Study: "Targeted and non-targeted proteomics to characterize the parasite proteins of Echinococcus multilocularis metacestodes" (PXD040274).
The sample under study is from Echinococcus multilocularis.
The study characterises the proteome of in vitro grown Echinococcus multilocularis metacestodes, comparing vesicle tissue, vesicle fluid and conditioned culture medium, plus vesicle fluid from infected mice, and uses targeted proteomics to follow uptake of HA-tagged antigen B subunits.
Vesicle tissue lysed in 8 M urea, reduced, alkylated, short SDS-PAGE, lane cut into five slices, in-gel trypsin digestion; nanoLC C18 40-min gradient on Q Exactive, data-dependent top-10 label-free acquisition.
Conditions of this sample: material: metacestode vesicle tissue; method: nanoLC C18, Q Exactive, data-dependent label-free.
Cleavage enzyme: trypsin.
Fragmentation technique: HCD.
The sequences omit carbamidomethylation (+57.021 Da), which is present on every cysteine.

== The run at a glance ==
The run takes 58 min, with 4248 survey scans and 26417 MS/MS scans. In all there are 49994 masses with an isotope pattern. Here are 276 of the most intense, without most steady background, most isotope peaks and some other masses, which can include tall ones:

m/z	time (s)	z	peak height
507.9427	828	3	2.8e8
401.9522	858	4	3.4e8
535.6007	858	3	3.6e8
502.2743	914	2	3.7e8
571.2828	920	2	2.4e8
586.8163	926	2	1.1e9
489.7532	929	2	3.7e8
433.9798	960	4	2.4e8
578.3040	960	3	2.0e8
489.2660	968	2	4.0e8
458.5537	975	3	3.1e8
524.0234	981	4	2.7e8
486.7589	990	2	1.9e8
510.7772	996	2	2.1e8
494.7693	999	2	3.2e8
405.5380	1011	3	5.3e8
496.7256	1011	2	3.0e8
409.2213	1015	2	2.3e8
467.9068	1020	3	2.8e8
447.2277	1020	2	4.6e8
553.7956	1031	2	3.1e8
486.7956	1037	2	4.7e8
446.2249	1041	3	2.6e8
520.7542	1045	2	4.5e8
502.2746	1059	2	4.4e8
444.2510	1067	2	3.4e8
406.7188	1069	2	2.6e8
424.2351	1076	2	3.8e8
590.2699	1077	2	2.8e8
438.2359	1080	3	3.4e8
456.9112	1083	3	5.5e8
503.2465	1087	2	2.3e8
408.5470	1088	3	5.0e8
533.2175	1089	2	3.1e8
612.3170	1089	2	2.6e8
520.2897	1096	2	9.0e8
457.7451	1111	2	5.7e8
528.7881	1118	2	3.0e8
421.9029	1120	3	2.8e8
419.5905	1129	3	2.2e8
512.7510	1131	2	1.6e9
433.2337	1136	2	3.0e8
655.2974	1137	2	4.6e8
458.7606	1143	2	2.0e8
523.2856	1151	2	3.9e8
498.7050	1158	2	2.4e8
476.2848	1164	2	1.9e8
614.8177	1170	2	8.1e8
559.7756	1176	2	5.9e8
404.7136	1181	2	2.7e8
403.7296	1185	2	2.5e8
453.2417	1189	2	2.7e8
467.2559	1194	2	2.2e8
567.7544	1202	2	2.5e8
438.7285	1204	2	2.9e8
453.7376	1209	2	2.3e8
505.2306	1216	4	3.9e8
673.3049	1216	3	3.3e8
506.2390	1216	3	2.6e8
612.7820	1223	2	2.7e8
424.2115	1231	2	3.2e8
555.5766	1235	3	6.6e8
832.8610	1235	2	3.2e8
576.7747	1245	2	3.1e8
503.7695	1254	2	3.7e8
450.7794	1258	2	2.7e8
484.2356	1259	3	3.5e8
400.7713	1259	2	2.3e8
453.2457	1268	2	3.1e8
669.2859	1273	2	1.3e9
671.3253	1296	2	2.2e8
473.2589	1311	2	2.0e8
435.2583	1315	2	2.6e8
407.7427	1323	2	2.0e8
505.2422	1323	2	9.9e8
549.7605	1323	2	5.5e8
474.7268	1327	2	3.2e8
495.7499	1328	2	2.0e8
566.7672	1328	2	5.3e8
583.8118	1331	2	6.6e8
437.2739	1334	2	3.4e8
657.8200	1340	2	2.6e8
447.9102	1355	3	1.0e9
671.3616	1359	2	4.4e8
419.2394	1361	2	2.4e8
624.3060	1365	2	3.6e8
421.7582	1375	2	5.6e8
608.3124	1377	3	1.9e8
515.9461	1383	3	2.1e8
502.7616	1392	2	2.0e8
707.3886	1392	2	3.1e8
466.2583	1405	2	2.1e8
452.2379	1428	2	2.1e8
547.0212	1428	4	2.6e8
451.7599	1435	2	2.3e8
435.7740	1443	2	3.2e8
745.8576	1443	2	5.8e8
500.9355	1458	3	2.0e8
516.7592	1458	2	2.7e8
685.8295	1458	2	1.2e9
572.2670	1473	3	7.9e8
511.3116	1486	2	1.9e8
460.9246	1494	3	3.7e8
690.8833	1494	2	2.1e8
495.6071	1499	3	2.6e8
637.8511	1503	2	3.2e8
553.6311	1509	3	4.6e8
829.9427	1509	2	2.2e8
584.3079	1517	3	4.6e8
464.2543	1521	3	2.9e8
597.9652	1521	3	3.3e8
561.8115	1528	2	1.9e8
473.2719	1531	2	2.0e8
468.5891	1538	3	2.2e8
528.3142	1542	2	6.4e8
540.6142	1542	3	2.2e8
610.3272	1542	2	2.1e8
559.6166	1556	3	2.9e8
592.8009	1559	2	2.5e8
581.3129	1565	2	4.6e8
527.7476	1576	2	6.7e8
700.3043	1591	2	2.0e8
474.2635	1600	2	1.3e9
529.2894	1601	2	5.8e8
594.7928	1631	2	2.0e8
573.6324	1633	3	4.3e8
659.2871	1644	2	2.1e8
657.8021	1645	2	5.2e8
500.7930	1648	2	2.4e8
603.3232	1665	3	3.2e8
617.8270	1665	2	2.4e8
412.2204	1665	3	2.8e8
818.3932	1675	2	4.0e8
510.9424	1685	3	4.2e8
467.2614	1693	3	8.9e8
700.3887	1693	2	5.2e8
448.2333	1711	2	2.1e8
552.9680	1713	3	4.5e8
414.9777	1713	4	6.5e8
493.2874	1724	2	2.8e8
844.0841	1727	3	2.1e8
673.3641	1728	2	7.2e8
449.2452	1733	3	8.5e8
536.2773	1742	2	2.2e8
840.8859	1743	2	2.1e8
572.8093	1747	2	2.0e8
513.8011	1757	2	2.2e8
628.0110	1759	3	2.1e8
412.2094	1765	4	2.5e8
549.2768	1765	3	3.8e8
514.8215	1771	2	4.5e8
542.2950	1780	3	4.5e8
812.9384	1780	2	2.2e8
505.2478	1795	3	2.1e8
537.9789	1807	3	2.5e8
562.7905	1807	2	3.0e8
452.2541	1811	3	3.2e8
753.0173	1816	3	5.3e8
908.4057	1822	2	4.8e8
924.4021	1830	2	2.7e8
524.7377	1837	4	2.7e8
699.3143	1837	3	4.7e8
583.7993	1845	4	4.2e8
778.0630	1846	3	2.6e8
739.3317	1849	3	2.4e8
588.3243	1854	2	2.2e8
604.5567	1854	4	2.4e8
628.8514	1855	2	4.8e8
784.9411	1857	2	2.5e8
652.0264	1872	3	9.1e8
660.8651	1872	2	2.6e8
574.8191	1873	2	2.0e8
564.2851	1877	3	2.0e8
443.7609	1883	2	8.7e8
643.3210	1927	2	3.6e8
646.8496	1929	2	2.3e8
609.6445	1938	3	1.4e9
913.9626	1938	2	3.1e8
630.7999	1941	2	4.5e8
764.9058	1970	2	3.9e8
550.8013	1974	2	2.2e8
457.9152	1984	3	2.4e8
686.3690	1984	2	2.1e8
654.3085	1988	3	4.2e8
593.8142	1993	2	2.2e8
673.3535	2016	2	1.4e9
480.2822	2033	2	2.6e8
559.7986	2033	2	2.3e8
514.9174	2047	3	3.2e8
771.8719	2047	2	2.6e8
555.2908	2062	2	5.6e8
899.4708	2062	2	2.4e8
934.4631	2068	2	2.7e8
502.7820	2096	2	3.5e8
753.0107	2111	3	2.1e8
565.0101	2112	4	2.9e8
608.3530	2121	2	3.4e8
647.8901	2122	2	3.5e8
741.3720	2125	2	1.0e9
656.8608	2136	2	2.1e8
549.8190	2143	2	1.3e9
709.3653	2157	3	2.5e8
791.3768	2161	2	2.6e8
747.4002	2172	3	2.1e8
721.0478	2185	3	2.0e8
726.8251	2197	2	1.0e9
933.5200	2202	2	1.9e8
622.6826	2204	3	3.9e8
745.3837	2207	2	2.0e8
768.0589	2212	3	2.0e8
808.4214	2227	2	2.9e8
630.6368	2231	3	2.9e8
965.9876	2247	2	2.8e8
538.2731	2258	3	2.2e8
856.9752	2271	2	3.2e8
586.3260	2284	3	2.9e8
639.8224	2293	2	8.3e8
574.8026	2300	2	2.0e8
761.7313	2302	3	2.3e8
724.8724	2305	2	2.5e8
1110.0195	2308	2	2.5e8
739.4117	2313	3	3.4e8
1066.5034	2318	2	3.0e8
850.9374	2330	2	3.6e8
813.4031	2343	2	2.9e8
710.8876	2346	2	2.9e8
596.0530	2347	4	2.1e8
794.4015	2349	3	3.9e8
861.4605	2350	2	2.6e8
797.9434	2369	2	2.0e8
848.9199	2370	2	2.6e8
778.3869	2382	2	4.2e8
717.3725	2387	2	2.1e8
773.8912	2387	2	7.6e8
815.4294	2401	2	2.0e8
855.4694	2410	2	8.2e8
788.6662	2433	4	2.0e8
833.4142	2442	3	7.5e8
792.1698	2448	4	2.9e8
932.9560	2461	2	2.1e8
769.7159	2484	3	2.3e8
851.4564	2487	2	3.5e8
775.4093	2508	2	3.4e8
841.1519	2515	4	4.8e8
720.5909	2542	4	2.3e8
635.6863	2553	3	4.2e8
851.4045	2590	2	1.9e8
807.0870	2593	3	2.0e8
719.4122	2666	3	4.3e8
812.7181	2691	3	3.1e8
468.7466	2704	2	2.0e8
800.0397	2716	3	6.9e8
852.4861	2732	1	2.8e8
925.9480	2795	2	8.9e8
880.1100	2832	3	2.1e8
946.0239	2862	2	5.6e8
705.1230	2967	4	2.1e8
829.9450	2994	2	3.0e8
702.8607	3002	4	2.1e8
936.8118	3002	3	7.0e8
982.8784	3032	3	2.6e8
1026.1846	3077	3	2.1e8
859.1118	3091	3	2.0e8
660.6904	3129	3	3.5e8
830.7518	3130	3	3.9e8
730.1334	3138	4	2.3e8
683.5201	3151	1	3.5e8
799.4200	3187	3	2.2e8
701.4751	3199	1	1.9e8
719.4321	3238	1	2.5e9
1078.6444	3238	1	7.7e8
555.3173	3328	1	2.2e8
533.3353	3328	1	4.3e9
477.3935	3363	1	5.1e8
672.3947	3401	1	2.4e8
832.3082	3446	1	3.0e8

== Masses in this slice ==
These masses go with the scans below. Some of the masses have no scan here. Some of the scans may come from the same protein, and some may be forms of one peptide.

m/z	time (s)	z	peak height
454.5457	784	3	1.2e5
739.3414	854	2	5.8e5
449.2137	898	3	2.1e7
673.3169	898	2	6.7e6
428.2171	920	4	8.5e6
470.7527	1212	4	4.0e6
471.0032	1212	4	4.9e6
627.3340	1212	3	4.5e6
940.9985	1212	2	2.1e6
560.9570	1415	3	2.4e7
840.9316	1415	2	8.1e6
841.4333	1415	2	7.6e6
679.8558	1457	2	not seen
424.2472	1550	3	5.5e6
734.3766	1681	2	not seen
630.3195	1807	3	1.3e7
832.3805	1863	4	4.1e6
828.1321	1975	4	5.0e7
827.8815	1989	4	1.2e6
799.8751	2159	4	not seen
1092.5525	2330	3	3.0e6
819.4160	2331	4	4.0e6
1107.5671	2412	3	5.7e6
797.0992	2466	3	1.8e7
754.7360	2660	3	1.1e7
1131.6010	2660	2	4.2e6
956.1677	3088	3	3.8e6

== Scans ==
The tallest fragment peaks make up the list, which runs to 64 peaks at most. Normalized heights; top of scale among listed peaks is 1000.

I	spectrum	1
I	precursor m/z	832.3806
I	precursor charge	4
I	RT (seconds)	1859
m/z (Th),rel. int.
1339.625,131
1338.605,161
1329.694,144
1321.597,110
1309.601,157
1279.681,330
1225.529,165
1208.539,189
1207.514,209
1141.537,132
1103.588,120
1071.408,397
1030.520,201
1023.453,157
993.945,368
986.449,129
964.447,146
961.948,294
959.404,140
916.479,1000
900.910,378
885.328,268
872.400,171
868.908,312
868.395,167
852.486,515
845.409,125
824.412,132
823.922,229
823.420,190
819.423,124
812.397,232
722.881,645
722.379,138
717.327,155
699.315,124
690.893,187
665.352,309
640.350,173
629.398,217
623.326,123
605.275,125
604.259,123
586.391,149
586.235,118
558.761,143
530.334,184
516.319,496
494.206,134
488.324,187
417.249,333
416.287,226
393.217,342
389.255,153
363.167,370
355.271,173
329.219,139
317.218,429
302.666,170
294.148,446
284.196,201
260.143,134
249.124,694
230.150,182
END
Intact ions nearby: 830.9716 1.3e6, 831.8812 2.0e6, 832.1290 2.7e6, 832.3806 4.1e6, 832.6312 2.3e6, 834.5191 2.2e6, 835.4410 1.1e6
Likeliest peptide: TFNMKPGSTCTIWGSDSDATHNPPETVVM[+15.9949]K isolated at M+2 (confidence 0.90)
Peak labels: 294.148: y2 | 393.217: y3 | 722.379: y6 | 819.423: y7 | 916.479: y8 | 1030.520: y9 | 872.400: y16^2 | 900.910: y17^2 | 993.945: y18^2 | 249.124: b2 | 363.167: b3 | 494.206: b4 | 964.447: b9 | 1225.529: b11 | 1338.605: b12 | 868.395: b24^3 | 230.150: y2-CH4SO | 329.219: y3-CH4SO | 852.486: y8-CH4SO | 1103.588: y10-CH4SO | 868.908: y17-CH4SO^2 | 961.948: y18-CH4SO^2 | 605.275: b5-NH3 | 845.409: b8-H2O | 1207.514: b11-H2O | 604.259: b11-H2O^2 | 1321.597: b12-NH3

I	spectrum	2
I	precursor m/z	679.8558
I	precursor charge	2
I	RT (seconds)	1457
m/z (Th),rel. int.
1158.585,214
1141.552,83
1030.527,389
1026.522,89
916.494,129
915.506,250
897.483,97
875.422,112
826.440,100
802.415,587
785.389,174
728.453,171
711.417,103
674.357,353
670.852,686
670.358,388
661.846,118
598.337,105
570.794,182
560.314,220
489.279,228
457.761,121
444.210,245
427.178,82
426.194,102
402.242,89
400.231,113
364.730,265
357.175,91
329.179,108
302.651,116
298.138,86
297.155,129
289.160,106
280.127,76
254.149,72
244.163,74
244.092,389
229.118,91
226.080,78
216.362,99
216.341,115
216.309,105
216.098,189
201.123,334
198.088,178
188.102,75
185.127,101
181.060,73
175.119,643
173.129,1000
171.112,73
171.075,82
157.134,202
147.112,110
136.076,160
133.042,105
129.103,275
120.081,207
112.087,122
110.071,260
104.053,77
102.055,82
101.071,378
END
Likeliest peptide: SIQDIQNASLNR (confidence 0.99)
Peak labels: 175.119: y1 | 289.160: y2 | 402.242: y3 | 489.279: y4 | 560.314: y5 | 674.357: y6 | 802.415: y7 | 915.506: y8 | 1030.527: y9 | 1158.585: y10 | 201.123: b2 | 329.179: b3 | 444.210: b4 | 785.389: y7-NH3 | 897.483: y8-H2O | 1141.552: y10-NH3 | 570.794: y10-H2O^2 | 426.194: b4-H2O | 427.178: b4-NH3 | 173.129: a2 | 670.852: p-H2O^2 | 216.098: internal-QD-CO | 229.118: internal-DI | 244.092: internal-QD | 357.175: internal-IQD | 101.071: Q immonium | 112.087: R-NH3 immonium

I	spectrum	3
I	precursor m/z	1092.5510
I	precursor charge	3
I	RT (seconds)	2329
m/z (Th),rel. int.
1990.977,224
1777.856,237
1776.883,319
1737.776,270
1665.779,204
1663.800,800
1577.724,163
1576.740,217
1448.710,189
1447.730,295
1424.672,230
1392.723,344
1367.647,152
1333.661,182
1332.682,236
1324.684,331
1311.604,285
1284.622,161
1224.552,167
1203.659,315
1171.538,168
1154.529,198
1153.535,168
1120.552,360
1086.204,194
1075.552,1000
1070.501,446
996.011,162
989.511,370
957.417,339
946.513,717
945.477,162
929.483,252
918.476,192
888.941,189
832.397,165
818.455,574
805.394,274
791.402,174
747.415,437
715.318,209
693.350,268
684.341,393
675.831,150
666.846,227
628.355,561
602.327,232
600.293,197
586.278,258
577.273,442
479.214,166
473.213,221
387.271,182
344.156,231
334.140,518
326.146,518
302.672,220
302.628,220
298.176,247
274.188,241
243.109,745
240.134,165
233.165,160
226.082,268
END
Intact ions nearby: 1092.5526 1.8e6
Likeliest peptide: NQTFHSGANITITLISEDEKEQASCLIVR isolated at M+1 (confidence 0.99)
Peak labels: 274.188: y2 | 387.271: y3 | 747.415: y6 | 818.455: y7 | 946.513: y8 | 1075.552: y9 | 1203.659: y10 | 602.327: y10^2 | 1332.682: y11 | 666.846: y11^2 | 1447.730: y12 | 1576.740: y13 | 1663.800: y14 | 832.397: y14^2 | 1776.883: y15 | 888.941: y15^2 | 945.477: y16^2 | 1990.977: y17 | 996.011: y17^2 | 1392.723: y25^2 | 243.109: b2 | 344.156: b3 | 715.318: b6 | 957.417: b9 | 479.214: b9^2 | 1070.501: b10 | 1171.538: b11 | 586.278: b11^2 | 1284.622: b12 | 693.350: b13^2 | 929.483: y8-NH3 | 226.082: b2-NH3 | 326.146: b3-H2O | 473.213: b4-H2O | 1153.535: b11-H2O | 1154.529: b11-NH3 | 577.273: b11-H2O^2 | 1367.647: b13-H2O | 684.341: b13-H2O^2 | 1086.204: p-H2O^3

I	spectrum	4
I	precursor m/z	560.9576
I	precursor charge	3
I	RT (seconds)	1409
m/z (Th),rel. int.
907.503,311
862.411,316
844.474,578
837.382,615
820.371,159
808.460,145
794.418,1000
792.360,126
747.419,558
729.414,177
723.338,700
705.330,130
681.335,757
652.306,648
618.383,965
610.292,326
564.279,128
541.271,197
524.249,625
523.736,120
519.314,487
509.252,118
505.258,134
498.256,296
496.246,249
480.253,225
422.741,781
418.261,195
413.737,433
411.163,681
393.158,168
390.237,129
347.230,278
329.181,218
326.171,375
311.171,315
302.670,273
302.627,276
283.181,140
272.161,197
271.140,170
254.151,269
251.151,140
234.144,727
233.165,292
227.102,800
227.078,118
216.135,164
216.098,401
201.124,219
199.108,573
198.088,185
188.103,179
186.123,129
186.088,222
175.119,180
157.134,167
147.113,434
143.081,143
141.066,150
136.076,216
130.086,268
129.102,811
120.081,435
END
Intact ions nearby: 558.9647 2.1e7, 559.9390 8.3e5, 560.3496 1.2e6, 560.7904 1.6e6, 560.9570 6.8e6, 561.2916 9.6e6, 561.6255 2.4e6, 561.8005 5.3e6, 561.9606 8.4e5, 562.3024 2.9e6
Likeliest peptide: DGTHIQANPEVTAISK (confidence 0.99)
Peak labels: 147.113: y1 | 234.144: y2 | 347.230: y3 | 418.261: y4 | 519.314: y5 | 618.383: y6 | 747.419: y7 | 844.474: y8 | 422.741: y8^2 | 411.163: b4 | 524.249: b5 | 652.306: b6 | 723.338: b7 | 837.382: b8 | 129.102: y1-H2O | 130.086: y1-NH3 | 216.135: y2-H2O | 201.124: y4-NH3^2 | 251.151: y5-H2O^2 | 729.414: y7-H2O | 413.737: y8-H2O^2 | 393.158: b4-H2O | 705.330: b7-H2O | 820.371: b8-NH3 | 523.736: b10-NH3^2 | 186.088: internal-AN | 199.108: internal-PE-CO | 227.102: internal-PE | 254.151: internal-VTA-H2O | 272.161: internal-VTA | 326.171: internal-PEV | 480.253: internal-THIQ | 498.256: internal-PEVTA
Looks chimeric with: NTILATGGYGR [z=2] - 175.119: y1 | 216.098: b2 | 329.181: b3 | 610.292: y6 | 681.335: y7 | 794.418: y8 | 907.503: y9

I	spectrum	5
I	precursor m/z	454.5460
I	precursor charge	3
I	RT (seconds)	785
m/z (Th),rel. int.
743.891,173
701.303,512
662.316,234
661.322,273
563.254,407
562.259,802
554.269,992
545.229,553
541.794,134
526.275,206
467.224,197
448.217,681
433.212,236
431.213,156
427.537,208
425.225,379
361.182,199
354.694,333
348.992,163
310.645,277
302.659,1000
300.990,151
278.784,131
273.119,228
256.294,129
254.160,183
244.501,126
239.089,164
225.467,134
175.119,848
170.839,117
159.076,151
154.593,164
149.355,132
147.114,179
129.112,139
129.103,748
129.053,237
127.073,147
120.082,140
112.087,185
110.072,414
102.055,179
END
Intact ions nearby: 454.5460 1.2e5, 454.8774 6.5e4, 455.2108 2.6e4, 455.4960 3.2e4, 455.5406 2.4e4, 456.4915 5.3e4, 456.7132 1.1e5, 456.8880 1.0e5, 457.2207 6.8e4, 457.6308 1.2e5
Likeliest peptide: RPGNEM[+15.9949]VNSADR (confidence 0.99)
Peak labels: 175.119: y1 | 361.182: y3 | 448.217: y4 | 562.259: y5 | 661.322: y6 | 254.160: b2 | 425.225: b4 | 554.269: b5 | 701.303: b6 | 273.119: y2-NH3 | 545.229: y5-NH3 | 129.112: a1 | 526.275: a5 | 433.212: p-CH4SO^3 | 159.076: internal-SA | 102.055: E immonium | 112.087: R-NH3 immonium

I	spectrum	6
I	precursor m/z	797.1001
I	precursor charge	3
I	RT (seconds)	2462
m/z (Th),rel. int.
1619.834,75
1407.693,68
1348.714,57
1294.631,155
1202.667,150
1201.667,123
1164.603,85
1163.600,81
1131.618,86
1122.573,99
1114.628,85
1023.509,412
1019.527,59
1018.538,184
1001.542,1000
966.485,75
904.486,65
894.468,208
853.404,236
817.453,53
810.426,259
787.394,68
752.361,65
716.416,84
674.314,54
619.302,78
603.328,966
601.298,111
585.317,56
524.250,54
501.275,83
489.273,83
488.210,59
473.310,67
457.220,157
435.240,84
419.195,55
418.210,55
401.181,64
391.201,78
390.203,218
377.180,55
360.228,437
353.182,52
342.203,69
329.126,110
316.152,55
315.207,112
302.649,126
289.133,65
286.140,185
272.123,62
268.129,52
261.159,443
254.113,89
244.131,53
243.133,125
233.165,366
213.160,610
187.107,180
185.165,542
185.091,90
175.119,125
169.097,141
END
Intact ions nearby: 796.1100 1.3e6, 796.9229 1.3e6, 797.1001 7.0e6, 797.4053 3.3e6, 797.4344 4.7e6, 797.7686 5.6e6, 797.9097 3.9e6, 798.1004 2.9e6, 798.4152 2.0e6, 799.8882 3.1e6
Likeliest peptide: VIFLEPAPSSFSLPSTIPACKK (confidence 0.99)
Peak labels: 435.240: y3 | 603.328: y5 | 716.416: y6 | 817.453: y7 | 904.486: y8 | 1001.542: y9 | 501.275: y9^2 | 1114.628: y10 | 1201.667: y11 | 1348.714: y12 | 1619.834: y15 | 810.426: y15^2 | 894.468: y17^2 | 213.160: b2 | 360.228: b3 | 473.310: b4 | 418.210: y3-NH3 | 185.165: a2 | 169.097: internal-PA | 185.091: internal-PS | 233.165: internal-IF-CO | 243.133: internal-LE | 254.113: internal-PSS-H2O | 261.159: internal-IF | 268.129: internal-PST-H2O | 272.123: internal-PSS | 286.140: internal-PST | 289.133: internal-CK | 329.126: internal-PAC | 353.182: internal-PAPS | 390.203: internal-FLE | 457.220: internal-PACK | 1202.667: y11 isotope

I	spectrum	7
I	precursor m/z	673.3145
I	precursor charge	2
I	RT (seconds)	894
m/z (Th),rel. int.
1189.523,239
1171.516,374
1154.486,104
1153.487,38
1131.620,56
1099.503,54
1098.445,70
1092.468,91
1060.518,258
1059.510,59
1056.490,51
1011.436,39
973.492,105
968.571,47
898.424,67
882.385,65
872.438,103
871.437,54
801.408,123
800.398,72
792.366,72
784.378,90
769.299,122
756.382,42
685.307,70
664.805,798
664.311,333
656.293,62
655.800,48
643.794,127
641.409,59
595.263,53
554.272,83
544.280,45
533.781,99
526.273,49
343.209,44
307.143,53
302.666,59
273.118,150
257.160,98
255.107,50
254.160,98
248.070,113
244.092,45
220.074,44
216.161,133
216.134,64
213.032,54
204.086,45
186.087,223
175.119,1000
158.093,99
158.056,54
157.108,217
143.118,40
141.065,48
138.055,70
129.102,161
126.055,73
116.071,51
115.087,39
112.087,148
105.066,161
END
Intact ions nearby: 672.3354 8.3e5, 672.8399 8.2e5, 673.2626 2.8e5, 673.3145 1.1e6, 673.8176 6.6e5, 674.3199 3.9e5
Against scan 5, the neutral mass is about 16.00 Da lighter. The peaks in common include scan 5's b2, b5 and y1. Shifted by that mass: that scan's b6 to 685.307.
Likeliest peptide: RPGNEMVNSADR (confidence 0.99)
Peak labels: 175.119: y1 | 792.366: y7 | 1092.468: y10 | 1189.523: y11 | 595.263: y11^2 | 254.160: b2 | 554.272: b5 | 685.307: b6 | 784.378: b7 | 898.424: b8 | 1056.490: b10 | 1171.516: b11 | 157.108: y1-H2O | 158.093: y1-NH3 | 273.118: y2-NH3 | 1153.487: b11-H2O | 1154.486: b11-NH3 | 526.273: a5 | 756.382: a7 | 664.311: p-H2O^2 | 664.805: p-NH3^2 | 244.092: internal-NE | 112.087: R-NH3 immonium

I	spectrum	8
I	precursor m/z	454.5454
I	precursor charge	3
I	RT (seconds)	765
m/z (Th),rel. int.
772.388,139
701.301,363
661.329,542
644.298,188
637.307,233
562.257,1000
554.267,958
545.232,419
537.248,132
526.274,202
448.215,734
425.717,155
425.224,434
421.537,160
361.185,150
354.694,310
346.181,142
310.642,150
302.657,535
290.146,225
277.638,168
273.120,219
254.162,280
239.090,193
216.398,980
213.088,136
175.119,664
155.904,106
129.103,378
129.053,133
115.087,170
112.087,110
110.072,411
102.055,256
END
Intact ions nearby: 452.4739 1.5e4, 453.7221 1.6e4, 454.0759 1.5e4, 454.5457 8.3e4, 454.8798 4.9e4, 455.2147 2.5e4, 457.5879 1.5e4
The same precursor as scan 5 and at about the same time. Shared peaks include scan 5's b4, b5, b6, y1, y3, y4, y5 and y6.
Likeliest peptide: RPGNEM[+15.9949]VNSADR (confidence 0.99)
Peak labels: 175.119: y1 | 290.146: y2 | 361.185: y3 | 448.215: y4 | 562.257: y5 | 661.329: y6 | 254.162: b2 | 425.224: b4 | 554.267: b5 | 277.638: b5^2 | 701.301: b6 | 273.120: y2-NH3 | 545.232: y5-NH3 | 644.298: y6-NH3 | 537.248: b5-NH3 | 637.307: b6-CH4SO | 526.274: a5 | 102.055: E immonium | 112.087: R-NH3 immonium

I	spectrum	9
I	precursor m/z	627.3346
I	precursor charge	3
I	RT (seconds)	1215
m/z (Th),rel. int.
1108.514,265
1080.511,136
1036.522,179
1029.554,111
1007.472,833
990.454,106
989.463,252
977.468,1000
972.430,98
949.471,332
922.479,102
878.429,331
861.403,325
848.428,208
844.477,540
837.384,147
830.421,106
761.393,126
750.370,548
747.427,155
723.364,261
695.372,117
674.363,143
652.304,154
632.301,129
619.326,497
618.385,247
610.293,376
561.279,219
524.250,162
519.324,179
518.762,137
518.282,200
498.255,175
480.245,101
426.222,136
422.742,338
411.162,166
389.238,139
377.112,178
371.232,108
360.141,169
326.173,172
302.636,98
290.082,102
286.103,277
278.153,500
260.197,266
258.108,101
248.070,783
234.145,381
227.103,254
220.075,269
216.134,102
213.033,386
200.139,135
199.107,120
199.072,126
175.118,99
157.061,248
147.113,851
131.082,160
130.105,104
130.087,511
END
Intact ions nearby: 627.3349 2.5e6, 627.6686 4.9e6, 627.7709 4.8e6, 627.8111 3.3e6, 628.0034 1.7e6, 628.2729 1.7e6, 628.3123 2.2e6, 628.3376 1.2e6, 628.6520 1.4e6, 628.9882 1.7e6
Relative to scan 4, this peptide measures about 199.13 Da heavier. Shared peaks include that scan's y1, y2, y6, y7, y8 and y8^2. Moved by the same mass: that scan's b4 to 610.293 (b6 here), b7 to 922.479 (b9 here), b8 to 1036.522 (b10 here).
Likeliest peptide: AKDGTHIQANPEVTAISK (confidence 0.99)
Peak labels: 147.113: y1 | 234.145: y2 | 618.385: y6 | 747.427: y7 | 844.477: y8 | 422.742: y8^2 | 1029.554: y10 | 200.139: b2 | 610.293: b6 | 426.222: b8^2 | 922.479: b9 | 1036.522: b10 | 518.762: b10^2 | 130.087: y1-NH3 | 216.134: y2-H2O | 695.372: y13-H2O^2 | 723.364: b14-NH3^2 | 326.173: internal-PEV | 411.162: internal-DGTH | 498.255: internal-PEVTA
Looks chimeric with: SCEQMTEELK [z=2] - 248.070: b2 | 260.197: y2 | 377.112: b3 | 389.238: y3 | 518.282: y4 | 619.326: y5 | 750.370: y6 | 878.429: y7 | 1007.472: y8

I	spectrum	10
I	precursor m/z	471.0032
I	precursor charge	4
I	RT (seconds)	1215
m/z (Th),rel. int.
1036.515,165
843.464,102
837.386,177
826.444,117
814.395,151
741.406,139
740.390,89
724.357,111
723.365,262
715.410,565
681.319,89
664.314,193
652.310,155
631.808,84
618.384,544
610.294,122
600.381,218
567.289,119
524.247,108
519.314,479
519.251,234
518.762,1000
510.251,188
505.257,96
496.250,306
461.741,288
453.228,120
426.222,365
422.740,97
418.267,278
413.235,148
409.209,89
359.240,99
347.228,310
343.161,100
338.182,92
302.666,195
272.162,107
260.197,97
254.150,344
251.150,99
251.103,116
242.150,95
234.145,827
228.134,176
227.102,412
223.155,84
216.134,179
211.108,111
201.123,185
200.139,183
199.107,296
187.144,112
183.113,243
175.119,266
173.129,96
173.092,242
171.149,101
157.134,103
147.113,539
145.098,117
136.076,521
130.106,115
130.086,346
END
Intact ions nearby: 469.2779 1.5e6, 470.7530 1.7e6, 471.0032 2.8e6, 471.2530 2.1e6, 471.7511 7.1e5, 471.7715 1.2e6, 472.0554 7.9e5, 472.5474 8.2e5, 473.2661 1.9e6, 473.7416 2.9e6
Likeliest peptide: AKDGTHIQANPEVTAISK isolated at M+1 (confidence 0.99)
Peak labels: 147.113: y1 | 234.145: y2 | 347.228: y3 | 418.267: y4 | 519.314: y5 | 618.384: y6 | 422.740: y8^2 | 200.139: b2 | 610.294: b6 | 426.222: b8^2 | 461.741: b9^2 | 1036.515: b10 | 518.762: b10^2 | 567.289: b11^2 | 631.808: b12^2 | 130.086: y1-NH3 | 216.134: y2-H2O | 201.123: y4-NH3^2 | 183.113: b2-NH3 | 453.228: b9-NH3^2 | 510.251: b10-NH3^2 | 145.098: internal-TA-CO | 173.092: internal-TA | 199.107: internal-PE-CO | 223.155: internal-HI-CO | 227.102: internal-PE | 242.150: internal-IQ | 251.150: internal-HI | 254.150: internal-VTA-H2O | 272.162: internal-VTA

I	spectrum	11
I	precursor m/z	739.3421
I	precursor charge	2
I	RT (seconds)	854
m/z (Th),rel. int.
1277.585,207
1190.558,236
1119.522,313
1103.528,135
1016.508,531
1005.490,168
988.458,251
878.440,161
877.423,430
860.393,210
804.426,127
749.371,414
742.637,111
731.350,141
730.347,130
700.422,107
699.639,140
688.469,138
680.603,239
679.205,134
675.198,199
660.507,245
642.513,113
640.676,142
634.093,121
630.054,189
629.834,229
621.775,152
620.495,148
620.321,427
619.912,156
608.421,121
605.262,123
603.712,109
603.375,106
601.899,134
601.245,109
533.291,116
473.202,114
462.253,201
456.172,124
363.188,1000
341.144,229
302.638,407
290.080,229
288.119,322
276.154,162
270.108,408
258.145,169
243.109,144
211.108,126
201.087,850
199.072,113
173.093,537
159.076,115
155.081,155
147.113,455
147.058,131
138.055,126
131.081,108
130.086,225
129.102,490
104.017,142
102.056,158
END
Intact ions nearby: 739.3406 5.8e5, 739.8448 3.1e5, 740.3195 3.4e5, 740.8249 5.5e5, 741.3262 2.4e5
Likeliest peptide: AESANQQESAVSEK (confidence 0.99)
Peak labels: 147.113: y1 | 276.154: y2 | 363.188: y3 | 462.253: y4 | 533.291: y5 | 620.321: y6 | 749.371: y7 | 877.423: y8 | 1005.490: y9 | 1119.522: y10 | 1190.558: y11 | 1277.585: y12 | 201.087: b2 | 288.119: b3 | 473.202: b5 | 129.102: y1-H2O | 130.086: y1-NH3 | 258.145: y2-H2O | 731.350: y7-H2O | 860.393: y8-NH3 | 988.458: y9-NH3 | 270.108: b3-H2O | 341.144: b4-H2O | 456.172: b5-NH3 | 173.093: a2 | 730.347: p-H2O^2 | 131.081: internal-SA-CO | 159.076: internal-SA | 243.109: internal-NQ | 102.056: E immonium

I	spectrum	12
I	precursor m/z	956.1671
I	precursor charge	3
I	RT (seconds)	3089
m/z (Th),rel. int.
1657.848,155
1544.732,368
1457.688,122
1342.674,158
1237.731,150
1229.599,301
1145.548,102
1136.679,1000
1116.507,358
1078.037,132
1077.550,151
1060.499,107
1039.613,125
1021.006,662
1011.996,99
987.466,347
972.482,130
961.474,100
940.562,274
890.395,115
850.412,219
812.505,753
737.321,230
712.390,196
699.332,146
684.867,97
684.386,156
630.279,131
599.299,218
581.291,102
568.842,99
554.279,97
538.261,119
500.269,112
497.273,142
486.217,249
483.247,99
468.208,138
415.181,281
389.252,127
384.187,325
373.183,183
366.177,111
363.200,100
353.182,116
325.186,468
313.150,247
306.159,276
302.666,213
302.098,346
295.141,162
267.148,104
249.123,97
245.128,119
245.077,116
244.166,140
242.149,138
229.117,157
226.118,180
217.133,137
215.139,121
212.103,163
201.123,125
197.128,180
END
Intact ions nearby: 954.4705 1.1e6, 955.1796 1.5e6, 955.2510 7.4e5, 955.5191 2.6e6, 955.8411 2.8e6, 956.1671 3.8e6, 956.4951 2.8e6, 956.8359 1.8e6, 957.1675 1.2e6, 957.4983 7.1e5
Likeliest peptide: IDEGLALLPNTAISDIIEHINMETSR isolated at M+1 (confidence 0.90)
Peak labels: 363.200: y3 | 737.321: y6 | 850.412: y7 | 987.466: y8 | 1116.507: y9 | 1229.599: y10 | 1342.674: y11 | 1457.688: y12 | 1544.732: y13 | 1657.848: y14 | 972.482: y17^2 | 1021.006: y18^2 | 1077.550: y19^2 | 229.117: b2 | 415.181: b4 | 599.299: b6 | 712.390: b7 | 245.128: y2-NH3 | 1011.996: y18-H2O^2 | 581.291: b6-H2O | 201.123: a2 | 684.386: a7 | 242.149: internal-GLA | 295.141: internal-PNT-H2O | 302.098: internal-DEG | 313.150: internal-PNT | 325.186: internal-LPN | 384.187: internal-PNTA | 497.273: internal-PNTAI

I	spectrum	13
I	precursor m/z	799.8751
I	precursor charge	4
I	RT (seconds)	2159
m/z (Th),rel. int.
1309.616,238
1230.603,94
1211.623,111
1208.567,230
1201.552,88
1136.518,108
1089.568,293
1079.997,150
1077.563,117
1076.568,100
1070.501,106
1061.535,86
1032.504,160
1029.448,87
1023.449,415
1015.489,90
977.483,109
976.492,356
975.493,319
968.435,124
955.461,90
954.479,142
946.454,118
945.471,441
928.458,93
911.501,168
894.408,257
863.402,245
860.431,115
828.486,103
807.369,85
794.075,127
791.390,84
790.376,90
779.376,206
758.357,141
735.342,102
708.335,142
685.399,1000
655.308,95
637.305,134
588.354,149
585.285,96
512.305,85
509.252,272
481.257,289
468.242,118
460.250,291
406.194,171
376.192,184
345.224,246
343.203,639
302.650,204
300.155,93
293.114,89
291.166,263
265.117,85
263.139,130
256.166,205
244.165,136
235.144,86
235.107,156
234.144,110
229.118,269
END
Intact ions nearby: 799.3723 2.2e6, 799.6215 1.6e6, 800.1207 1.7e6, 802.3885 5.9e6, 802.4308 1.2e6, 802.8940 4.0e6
Likeliest peptide: not identified

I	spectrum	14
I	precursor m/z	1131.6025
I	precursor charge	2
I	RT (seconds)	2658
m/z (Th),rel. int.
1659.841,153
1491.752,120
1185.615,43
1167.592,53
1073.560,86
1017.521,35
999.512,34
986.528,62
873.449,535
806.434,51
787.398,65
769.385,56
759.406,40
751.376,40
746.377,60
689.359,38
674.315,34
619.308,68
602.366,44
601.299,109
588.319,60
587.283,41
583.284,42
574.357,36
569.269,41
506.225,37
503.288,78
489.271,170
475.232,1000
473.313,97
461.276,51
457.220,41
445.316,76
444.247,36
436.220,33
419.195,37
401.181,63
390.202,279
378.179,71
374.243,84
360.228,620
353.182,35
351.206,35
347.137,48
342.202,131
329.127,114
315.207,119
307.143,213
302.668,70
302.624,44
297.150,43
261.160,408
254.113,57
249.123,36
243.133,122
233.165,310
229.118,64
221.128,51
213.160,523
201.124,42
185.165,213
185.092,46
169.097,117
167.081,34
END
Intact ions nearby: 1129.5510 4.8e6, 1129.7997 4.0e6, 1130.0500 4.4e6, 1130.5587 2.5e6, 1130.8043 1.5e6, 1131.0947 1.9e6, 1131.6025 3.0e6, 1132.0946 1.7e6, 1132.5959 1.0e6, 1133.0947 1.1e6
Likeliest peptide: VIFLEPAPSSFSLPSTIPACK isolated at M+1 (confidence 0.99)
Peak labels: 307.143: y2 | 378.179: y3 | 475.232: y4 | 588.319: y5 | 689.359: y6 | 873.449: y8 | 986.528: y9 | 1073.560: y10 | 1491.752: y14 | 746.377: y14^2 | 1659.841: y16 | 213.160: b2 | 360.228: b3 | 473.313: b4 | 457.220: y4-H2O | 185.165: a2 | 445.316: a4 | 167.081: internal-PS-H2O | 169.097: internal-PA | 185.092: internal-PS | 201.124: internal-SL | 233.165: internal-IF-CO | 243.133: internal-LE | 261.160: internal-IF | 329.127: internal-PAC | 353.182: internal-PAPS | 374.243: internal-IFL | 390.202: internal-FLE | 419.195: internal-PSSF | 503.288: internal-IFLE | 506.225: internal-PSSFS | 587.283: internal-PAPSSF | 619.308: internal-PSSFSL

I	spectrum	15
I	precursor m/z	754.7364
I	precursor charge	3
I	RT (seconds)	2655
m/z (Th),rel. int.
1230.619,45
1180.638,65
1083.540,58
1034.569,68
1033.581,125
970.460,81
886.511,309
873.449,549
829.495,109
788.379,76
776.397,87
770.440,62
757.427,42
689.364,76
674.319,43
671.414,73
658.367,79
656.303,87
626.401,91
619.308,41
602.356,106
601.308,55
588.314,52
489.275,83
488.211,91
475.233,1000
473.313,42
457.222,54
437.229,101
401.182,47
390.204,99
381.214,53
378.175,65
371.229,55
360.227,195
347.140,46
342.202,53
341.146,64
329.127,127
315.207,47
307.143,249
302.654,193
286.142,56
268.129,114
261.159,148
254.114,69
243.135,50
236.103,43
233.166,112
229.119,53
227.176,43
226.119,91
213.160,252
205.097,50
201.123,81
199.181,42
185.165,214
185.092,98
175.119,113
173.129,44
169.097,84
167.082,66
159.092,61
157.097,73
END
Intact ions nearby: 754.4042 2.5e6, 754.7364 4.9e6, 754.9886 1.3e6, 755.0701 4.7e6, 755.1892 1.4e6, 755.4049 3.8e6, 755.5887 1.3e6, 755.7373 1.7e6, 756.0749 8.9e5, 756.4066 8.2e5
Likeliest peptide: VIFLEPAPSSFSLPSTIPACK isolated at M+1 (confidence 0.99)
Peak labels: 307.143: y2 | 475.233: y4 | 588.314: y5 | 689.364: y6 | 776.397: y7 | 873.449: y8 | 437.229: y8^2 | 213.160: b2 | 360.227: b3 | 473.313: b4 | 602.356: b5 | 770.440: b7 | 457.222: y4-H2O | 185.165: a2 | 157.097: internal-PS-CO | 167.082: internal-PS-H2O | 169.097: internal-PA | 173.129: internal-SL-CO | 185.092: internal-PS | 201.123: internal-SL | 233.166: internal-IF-CO | 243.135: internal-LE | 261.159: internal-IF | 268.129: internal-PST-H2O | 286.142: internal-PST | 329.127: internal-PAC | 390.204: internal-FLE | 619.308: internal-PSSFSL

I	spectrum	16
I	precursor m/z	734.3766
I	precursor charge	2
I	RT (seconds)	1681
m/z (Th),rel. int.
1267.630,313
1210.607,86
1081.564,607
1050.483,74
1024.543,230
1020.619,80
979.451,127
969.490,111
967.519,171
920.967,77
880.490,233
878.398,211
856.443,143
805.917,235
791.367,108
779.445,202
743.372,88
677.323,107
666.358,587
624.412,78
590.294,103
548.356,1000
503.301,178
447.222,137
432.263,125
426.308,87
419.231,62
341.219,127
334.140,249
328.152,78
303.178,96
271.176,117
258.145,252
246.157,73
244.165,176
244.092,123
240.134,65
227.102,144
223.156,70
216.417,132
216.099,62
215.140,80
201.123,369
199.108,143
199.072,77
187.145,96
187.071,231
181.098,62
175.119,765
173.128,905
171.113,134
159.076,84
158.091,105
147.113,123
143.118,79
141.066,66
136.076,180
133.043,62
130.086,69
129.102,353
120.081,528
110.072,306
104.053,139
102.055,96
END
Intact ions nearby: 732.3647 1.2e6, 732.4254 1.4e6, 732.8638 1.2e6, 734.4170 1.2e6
Likeliest peptide: SLGEGGSTIYASVAR (confidence 0.99)
Peak labels: 175.119: y1 | 246.157: y2 | 666.358: y6 | 779.445: y7 | 880.490: y8 | 967.519: y9 | 1024.543: y10 | 1081.564: y11 | 1210.607: y12 | 1267.630: y13 | 201.123: b2 | 258.145: b3 | 158.091: y1-NH3 | 240.134: b3-H2O | 173.128: a2 | 141.066: internal-AS-H2O | 143.118: internal-LG-CO | 159.076: internal-AS | 171.113: internal-LG | 187.071: internal-GE | 187.145: internal-TI-CO | 215.140: internal-TI | 244.092: internal-GEG | 102.055: E immonium | 136.076: Y immonium

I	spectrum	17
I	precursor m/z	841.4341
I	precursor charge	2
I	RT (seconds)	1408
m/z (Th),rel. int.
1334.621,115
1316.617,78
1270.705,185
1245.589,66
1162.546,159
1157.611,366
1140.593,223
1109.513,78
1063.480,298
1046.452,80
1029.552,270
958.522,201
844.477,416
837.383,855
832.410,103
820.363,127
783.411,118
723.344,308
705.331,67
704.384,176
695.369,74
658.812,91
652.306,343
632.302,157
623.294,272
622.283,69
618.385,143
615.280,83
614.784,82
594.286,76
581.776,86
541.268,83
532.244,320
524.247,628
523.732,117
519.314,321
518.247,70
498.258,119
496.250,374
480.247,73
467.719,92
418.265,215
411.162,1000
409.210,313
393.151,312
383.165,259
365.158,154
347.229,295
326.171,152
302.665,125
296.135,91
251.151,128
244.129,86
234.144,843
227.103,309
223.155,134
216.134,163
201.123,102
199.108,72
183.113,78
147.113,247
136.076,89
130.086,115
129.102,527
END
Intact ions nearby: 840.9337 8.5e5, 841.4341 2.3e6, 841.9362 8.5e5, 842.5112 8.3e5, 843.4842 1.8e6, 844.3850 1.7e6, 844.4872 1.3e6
Likeliest peptide: DGTHIQANPEVTAISK isolated at M+1 (confidence 0.99)
Peak labels: 147.113: y1 | 234.144: y2 | 347.229: y3 | 418.265: y4 | 519.314: y5 | 618.385: y6 | 844.477: y8 | 958.522: y9 | 1029.552: y10 | 1157.611: y11 | 1270.705: y12 | 704.384: y13^2 | 783.411: y15^2 | 411.162: b4 | 524.247: b5 | 652.306: b6 | 723.344: b7 | 837.383: b8 | 467.719: b9^2 | 1063.480: b10 | 532.244: b10^2 | 1162.546: b11 | 581.776: b11^2 | 632.302: b12^2 | 1334.621: b13 | 129.102: y1-H2O | 130.086: y1-NH3 | 216.134: y2-H2O | 1140.593: y11-NH3 | 695.369: y13-H2O^2 | 393.151: b4-H2O | 705.331: b7-H2O | 820.363: b8-NH3 | 1046.452: b10-NH3 | 523.732: b10-NH3^2 | 1245.589: b12-H2O | 623.294: b12-H2O^2 | 1316.617: b13-H2O | 658.812: b13-H2O^2 | 383.165: a4 | 496.250: a5 | 832.410: p-NH3^2 | 183.113: internal-VT-H2O | 199.108: internal-PE-CO | 201.123: internal-VT | 223.155: internal-HI-CO | 227.103: internal-PE | 251.151: internal-HI | 296.135: internal-GTH | 326.171: internal-PEV | 498.258: internal-PEVTA

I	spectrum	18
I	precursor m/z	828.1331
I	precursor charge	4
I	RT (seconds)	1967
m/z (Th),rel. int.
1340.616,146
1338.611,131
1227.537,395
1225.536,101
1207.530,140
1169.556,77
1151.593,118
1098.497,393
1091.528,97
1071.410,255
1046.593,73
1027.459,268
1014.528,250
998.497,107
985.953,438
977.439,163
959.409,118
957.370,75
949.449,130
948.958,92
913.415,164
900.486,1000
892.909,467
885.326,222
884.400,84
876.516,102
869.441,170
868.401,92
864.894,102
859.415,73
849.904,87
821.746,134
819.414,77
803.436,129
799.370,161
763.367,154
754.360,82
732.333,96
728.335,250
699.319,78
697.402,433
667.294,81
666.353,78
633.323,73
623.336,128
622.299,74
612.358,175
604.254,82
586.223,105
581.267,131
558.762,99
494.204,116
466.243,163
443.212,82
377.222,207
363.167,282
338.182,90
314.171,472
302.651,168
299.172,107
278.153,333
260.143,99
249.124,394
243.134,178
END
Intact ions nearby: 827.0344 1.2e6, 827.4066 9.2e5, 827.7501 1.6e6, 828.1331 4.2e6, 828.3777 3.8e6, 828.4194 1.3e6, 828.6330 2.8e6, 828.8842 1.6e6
Likeliest peptide: TFNMKPGSTCTIWGSDSDATHNPPETVVMK isolated at M+1 (confidence 0.90)
Peak labels: 278.153: y2 | 377.222: y3 | 803.436: y7 | 900.486: y8 | 1014.528: y9 | 1151.593: y10 | 763.367: y14^2 | 892.909: y17^2 | 985.953: y18^2 | 249.124: b2 | 363.167: b3 | 494.204: b4 | 622.299: b5 | 1225.536: b11 | 1338.611: b12 | 260.143: y2-H2O | 754.360: y14-H2O^2 | 884.400: y17-NH3^2 | 977.439: y18-NH3^2 | 302.651: b5-H2O^2 | 1207.530: b11-H2O | 623.336: internal-PPETVV

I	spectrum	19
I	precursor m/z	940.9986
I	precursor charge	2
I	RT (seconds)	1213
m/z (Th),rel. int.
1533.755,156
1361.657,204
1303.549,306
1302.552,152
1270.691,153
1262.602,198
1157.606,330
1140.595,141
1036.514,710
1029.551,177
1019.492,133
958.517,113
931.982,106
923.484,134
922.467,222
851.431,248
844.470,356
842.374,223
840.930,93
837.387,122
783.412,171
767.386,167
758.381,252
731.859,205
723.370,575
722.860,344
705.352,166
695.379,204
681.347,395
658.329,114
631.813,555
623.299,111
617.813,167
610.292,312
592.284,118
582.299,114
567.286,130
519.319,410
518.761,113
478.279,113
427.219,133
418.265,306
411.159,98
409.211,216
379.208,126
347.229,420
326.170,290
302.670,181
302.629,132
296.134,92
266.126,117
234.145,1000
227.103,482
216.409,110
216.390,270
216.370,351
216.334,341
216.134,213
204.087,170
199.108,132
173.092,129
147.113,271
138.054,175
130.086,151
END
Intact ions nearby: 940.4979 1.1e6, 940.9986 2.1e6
Likeliest peptide: AKDGTHIQANPEVTAISK isolated at M+1 (confidence 0.99)
Peak labels: 147.113: y1 | 234.145: y2 | 347.229: y3 | 418.265: y4 | 519.319: y5 | 844.470: y8 | 958.517: y9 | 1029.551: y10 | 1157.606: y11 | 1270.691: y12 | 783.412: y15^2 | 840.930: y16^2 | 610.292: b6 | 723.370: b7 | 851.431: b8 | 922.467: b9 | 1036.514: b10 | 518.761: b10^2 | 567.286: b11^2 | 1262.602: b12 | 631.813: b12^2 | 1361.657: b13 | 681.347: b13^2 | 731.859: b14^2 | 1533.755: b15 | 767.386: b15^2 | 130.086: y1-NH3 | 216.134: y2-H2O | 1140.595: y11-NH3 | 695.379: y13-H2O^2 | 592.284: b6-H2O | 1019.492: b10-NH3 | 623.299: b12-NH3^2 | 722.860: b14-H2O^2 | 758.381: b15-H2O^2 | 582.299: a6 | 931.982: p-NH3^2 | 173.092: internal-TA | 199.108: internal-PE-CO | 227.103: internal-PE | 296.134: internal-GTH | 326.170: internal-PEV | 379.208: internal-HIQ | 411.159: internal-DGTH | 427.219: internal-PEVT

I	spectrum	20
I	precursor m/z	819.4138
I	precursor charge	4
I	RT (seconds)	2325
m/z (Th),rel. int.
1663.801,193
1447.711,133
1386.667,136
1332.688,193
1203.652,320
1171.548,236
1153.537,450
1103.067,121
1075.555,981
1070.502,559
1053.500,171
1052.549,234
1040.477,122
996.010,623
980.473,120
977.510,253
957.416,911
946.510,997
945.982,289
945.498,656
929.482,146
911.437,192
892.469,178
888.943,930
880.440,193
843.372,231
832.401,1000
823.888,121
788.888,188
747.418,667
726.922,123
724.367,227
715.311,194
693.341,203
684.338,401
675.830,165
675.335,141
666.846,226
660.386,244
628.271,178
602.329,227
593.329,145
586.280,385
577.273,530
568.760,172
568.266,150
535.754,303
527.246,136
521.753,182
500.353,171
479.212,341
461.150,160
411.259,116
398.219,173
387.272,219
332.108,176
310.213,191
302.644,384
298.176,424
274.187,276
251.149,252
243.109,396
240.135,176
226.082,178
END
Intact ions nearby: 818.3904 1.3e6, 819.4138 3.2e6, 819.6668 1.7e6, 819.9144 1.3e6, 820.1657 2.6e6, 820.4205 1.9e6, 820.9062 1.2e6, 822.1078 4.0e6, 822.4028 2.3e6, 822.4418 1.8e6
Likeliest peptide: NQTFHSGANITITLISEDEKEQASCLIVR (confidence 0.99)
Peak labels: 274.187: y2 | 387.272: y3 | 500.353: y4 | 660.386: y5 | 747.418: y6 | 946.510: y8 | 1075.555: y9 | 1203.652: y10 | 602.329: y10^2 | 1332.688: y11 | 666.846: y11^2 | 1447.711: y12 | 724.367: y12^2 | 788.888: y13^2 | 1663.801: y14 | 832.401: y14^2 | 888.943: y15^2 | 996.010: y17^2 | 1052.549: y18^2 | 1103.067: y19^2 | 243.109: b2 | 715.311: b6 | 843.372: b8 | 957.416: b9 | 479.212: b9^2 | 1070.502: b10 | 535.754: b10^2 | 1171.548: b11 | 586.280: b11^2 | 693.341: b13^2 | 929.482: y8-NH3 | 593.329: y10-H2O^2 | 823.888: y14-NH3^2 | 880.440: y15-NH3^2 | 226.082: b2-NH3 | 527.246: b10-NH3^2 | 1153.537: b11-H2O | 577.273: b11-H2O^2 | 684.338: b13-H2O^2 | 332.108: internal-SED | 461.150: internal-SEDE

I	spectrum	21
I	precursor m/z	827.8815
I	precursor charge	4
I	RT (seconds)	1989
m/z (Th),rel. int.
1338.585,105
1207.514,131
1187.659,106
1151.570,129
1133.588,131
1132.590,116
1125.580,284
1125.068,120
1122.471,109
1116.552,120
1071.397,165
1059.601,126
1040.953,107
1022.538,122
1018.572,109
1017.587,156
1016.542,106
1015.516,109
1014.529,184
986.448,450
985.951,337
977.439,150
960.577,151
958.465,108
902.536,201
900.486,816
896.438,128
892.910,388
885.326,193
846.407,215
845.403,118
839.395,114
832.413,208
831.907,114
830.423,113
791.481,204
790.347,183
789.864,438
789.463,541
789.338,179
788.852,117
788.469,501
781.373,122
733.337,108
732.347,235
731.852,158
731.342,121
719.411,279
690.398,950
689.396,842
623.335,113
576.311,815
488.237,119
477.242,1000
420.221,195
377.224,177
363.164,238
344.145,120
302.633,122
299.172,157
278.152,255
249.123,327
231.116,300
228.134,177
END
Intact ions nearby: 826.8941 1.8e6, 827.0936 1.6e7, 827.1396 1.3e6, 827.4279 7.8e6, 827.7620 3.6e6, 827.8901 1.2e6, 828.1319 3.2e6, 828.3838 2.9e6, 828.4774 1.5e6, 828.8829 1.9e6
Likeliest peptide: TFNMKPGSTCTIWGSDSDATHNPPETVVMK (confidence 0.90)
Peak labels: 278.152: y2 | 377.224: y3 | 900.486: y8 | 1014.529: y9 | 892.910: y17^2 | 985.951: y18^2 | 249.123: b2 | 363.164: b3 | 1133.588: y10-H2O | 977.439: y18-NH3^2 | 231.116: b2-H2O | 845.403: b8-H2O | 1207.514: b11-H2O | 986.448: y18^2 isotope

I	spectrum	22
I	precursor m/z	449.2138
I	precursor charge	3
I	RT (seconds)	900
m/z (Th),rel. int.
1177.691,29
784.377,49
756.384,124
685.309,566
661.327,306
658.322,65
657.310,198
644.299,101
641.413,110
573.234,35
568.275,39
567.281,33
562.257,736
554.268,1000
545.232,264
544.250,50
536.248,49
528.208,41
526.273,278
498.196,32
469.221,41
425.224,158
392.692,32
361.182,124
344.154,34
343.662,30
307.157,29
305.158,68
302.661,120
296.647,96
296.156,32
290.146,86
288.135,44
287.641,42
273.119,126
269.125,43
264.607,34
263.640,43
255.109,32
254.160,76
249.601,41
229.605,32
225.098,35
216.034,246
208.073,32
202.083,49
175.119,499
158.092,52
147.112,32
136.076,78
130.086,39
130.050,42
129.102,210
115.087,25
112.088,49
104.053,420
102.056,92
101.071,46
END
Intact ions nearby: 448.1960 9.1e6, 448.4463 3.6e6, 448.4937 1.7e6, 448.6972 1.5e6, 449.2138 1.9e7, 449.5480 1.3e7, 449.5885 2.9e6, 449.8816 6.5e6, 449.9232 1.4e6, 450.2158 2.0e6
Same neutral mass as scan 7, at another charge and at about the same time. Shared peaks include scan 7's b2, b5, b6, b7 and y1.
Likeliest peptide: RPGNEMVNSADR (confidence 0.99)
Peak labels: 175.119: y1 | 290.146: y2 | 361.182: y3 | 562.257: y5 | 661.327: y6 | 254.160: b2 | 425.224: b4 | 554.268: b5 | 685.309: b6 | 784.377: b7 | 392.692: b7^2 | 158.092: y1-NH3 | 273.119: y2-NH3 | 344.154: y3-NH3 | 544.250: y5-H2O | 545.232: y5-NH3 | 644.299: y6-NH3 | 269.125: b5-NH3^2 | 526.273: a5 | 657.310: a6 | 756.384: a7 | 202.083: internal-NS | 102.056: E immonium | 104.053: M immonium | 112.088: R-NH3 immonium

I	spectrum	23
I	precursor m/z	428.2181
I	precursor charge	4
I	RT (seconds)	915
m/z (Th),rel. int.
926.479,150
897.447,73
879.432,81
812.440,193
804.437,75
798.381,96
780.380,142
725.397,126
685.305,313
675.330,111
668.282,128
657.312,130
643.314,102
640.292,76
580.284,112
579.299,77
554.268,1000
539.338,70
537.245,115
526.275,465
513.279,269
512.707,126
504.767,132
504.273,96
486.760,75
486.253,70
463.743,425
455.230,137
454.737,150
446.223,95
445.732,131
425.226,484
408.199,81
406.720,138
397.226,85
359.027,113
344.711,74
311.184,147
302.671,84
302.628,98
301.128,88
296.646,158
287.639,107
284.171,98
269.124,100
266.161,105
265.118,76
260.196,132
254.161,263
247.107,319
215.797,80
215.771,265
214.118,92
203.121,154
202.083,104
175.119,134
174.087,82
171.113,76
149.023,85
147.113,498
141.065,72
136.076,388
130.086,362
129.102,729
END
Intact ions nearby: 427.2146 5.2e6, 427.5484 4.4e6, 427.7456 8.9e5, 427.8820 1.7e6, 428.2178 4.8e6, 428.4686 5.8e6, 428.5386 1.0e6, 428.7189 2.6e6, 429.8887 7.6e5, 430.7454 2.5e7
Relative to scan 22, this peptide measures about 364.22 Da heavier. Recurring here: scan 22's b2, b4, b5 and b6. Shifted by that mass: that scan's y1 to 539.338 (y4 here), y3 to 725.397 (y6 here), y5 to 926.479 (y8 here).
Likeliest peptide: RPGNEMVNSADRVHK (confidence 0.99)
Peak labels: 147.113: y1 | 284.171: y2 | 539.338: y4 | 725.397: y6 | 812.440: y7 | 406.720: y7^2 | 926.479: y8 | 463.743: y8^2 | 513.279: y9^2 | 643.314: y11^2 | 254.161: b2 | 311.184: b3 | 425.226: b4 | 554.268: b5 | 685.305: b6 | 129.102: y1-H2O | 130.086: y1-NH3 | 266.161: y2-H2O | 454.737: y8-H2O^2 | 455.230: y8-NH3^2 | 504.273: y9-H2O^2 | 504.767: y9-NH3^2 | 408.199: b4-NH3 | 537.245: b5-NH3 | 269.124: b5-NH3^2 | 668.282: b6-NH3 | 526.275: a5 | 657.312: a6 | 174.087: internal-NS-CO | 202.083: internal-NS | 214.118: internal-VN

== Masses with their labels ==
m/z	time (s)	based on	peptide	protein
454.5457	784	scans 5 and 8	RPGNEM[+15.9949]VNSADR	Ubiquitin protein ligase BRE1 (A0A068YBV6)
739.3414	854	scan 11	AESANQQESAVSEK	Ubiquitin protein ligase BRE1 (A0A068YBV6)
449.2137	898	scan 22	RPGNEMVNSADR	Ubiquitin protein ligase BRE1 (A0A068YBV6)
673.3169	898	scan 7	RPGNEMVNSADR	Ubiquitin protein ligase BRE1 (A0A068YBV6)
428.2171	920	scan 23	RPGNEMVNSADRVHK	Ubiquitin protein ligase BRE1 (A0A068YBV6)
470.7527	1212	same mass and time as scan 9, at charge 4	AKDGTHIQANPEVTAISK	Ubiquitin protein ligase BRE1 (A0A068YBV6)
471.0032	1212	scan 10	AKDGTHIQANPEVTAISK isolated at M+1	Ubiquitin protein ligase BRE1 (A0A068YBV6)
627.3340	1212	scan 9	AKDGTHIQANPEVTAISK	Ubiquitin protein ligase BRE1 (A0A068YBV6)
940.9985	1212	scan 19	AKDGTHIQANPEVTAISK isolated at M+1	Ubiquitin protein ligase BRE1 (A0A068YBV6)
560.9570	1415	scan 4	DGTHIQANPEVTAISK	Ubiquitin protein ligase BRE1 (A0A068YBV6)
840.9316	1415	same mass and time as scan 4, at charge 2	DGTHIQANPEVTAISK	Ubiquitin protein ligase BRE1 (A0A068YBV6)
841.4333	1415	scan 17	DGTHIQANPEVTAISK isolated at M+1	Ubiquitin protein ligase BRE1 (A0A068YBV6)
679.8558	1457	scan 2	SIQDIQNASLNR	Uncharacterized protein (A0A068XUM5)
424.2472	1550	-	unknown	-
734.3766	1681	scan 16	SLGEGGSTIYASVAR	Uncharacterized protein (A0A068XUM5)
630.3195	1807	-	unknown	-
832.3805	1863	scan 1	TFNMKPGSTCTIWGSDSDATHNPPETVVM[+15.9949]K isolated at M+2	Lamin (A0A068YFE8)
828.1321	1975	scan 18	TFNMKPGSTCTIWGSDSDATHNPPETVVMK isolated at M+1	Lamin (A0A068YFE8)
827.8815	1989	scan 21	TFNMKPGSTCTIWGSDSDATHNPPETVVMK	Lamin (A0A068YFE8)
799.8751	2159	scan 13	unknown	-
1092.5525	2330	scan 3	NQTFHSGANITITLISEDEKEQASCLIVR isolated at M+1	Lamin (A0A068YFE8)
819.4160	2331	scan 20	NQTFHSGANITITLISEDEKEQASCLIVR	Lamin (A0A068YFE8)
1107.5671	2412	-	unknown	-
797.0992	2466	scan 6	VIFLEPAPSSFSLPSTIPACKK	Ubiquitin protein ligase BRE1 (A0A068YBV6)
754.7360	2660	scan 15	VIFLEPAPSSFSLPSTIPACK isolated at M+1	Ubiquitin protein ligase BRE1 (A0A068YBV6)
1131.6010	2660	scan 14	VIFLEPAPSSFSLPSTIPACK isolated at M+1	Ubiquitin protein ligase BRE1 (A0A068YBV6)
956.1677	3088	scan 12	IDEGLALLPNTAISDIIEHINMETSR isolated at M+1	Uncharacterized protein (A0A068XUM5)

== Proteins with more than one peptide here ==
- Scans 1, 3, 18, 20 and 21: 2 peptides of Lamin (EmuJ_000973400, A0A068YFE8). These scans cover residues 535-593 of its 659 residues.
- Scans 2, 12 and 16: 3 peptides of Uncharacterized protein (EmuJ_001187800, A0A068XUM5). These scans cover residues 67-92, 115-126 and 158-172 of its 656 residues.
- Scans 4, 5, 6, 7, 8, 9, 10, 11, 14, 15, 17, 19, 22 and 23: 7 peptides of Ubiquitin protein ligase BRE1 (EmuJ_000836300, A0A068YBV6). These scans cover residues 38-106 of its 858 residues.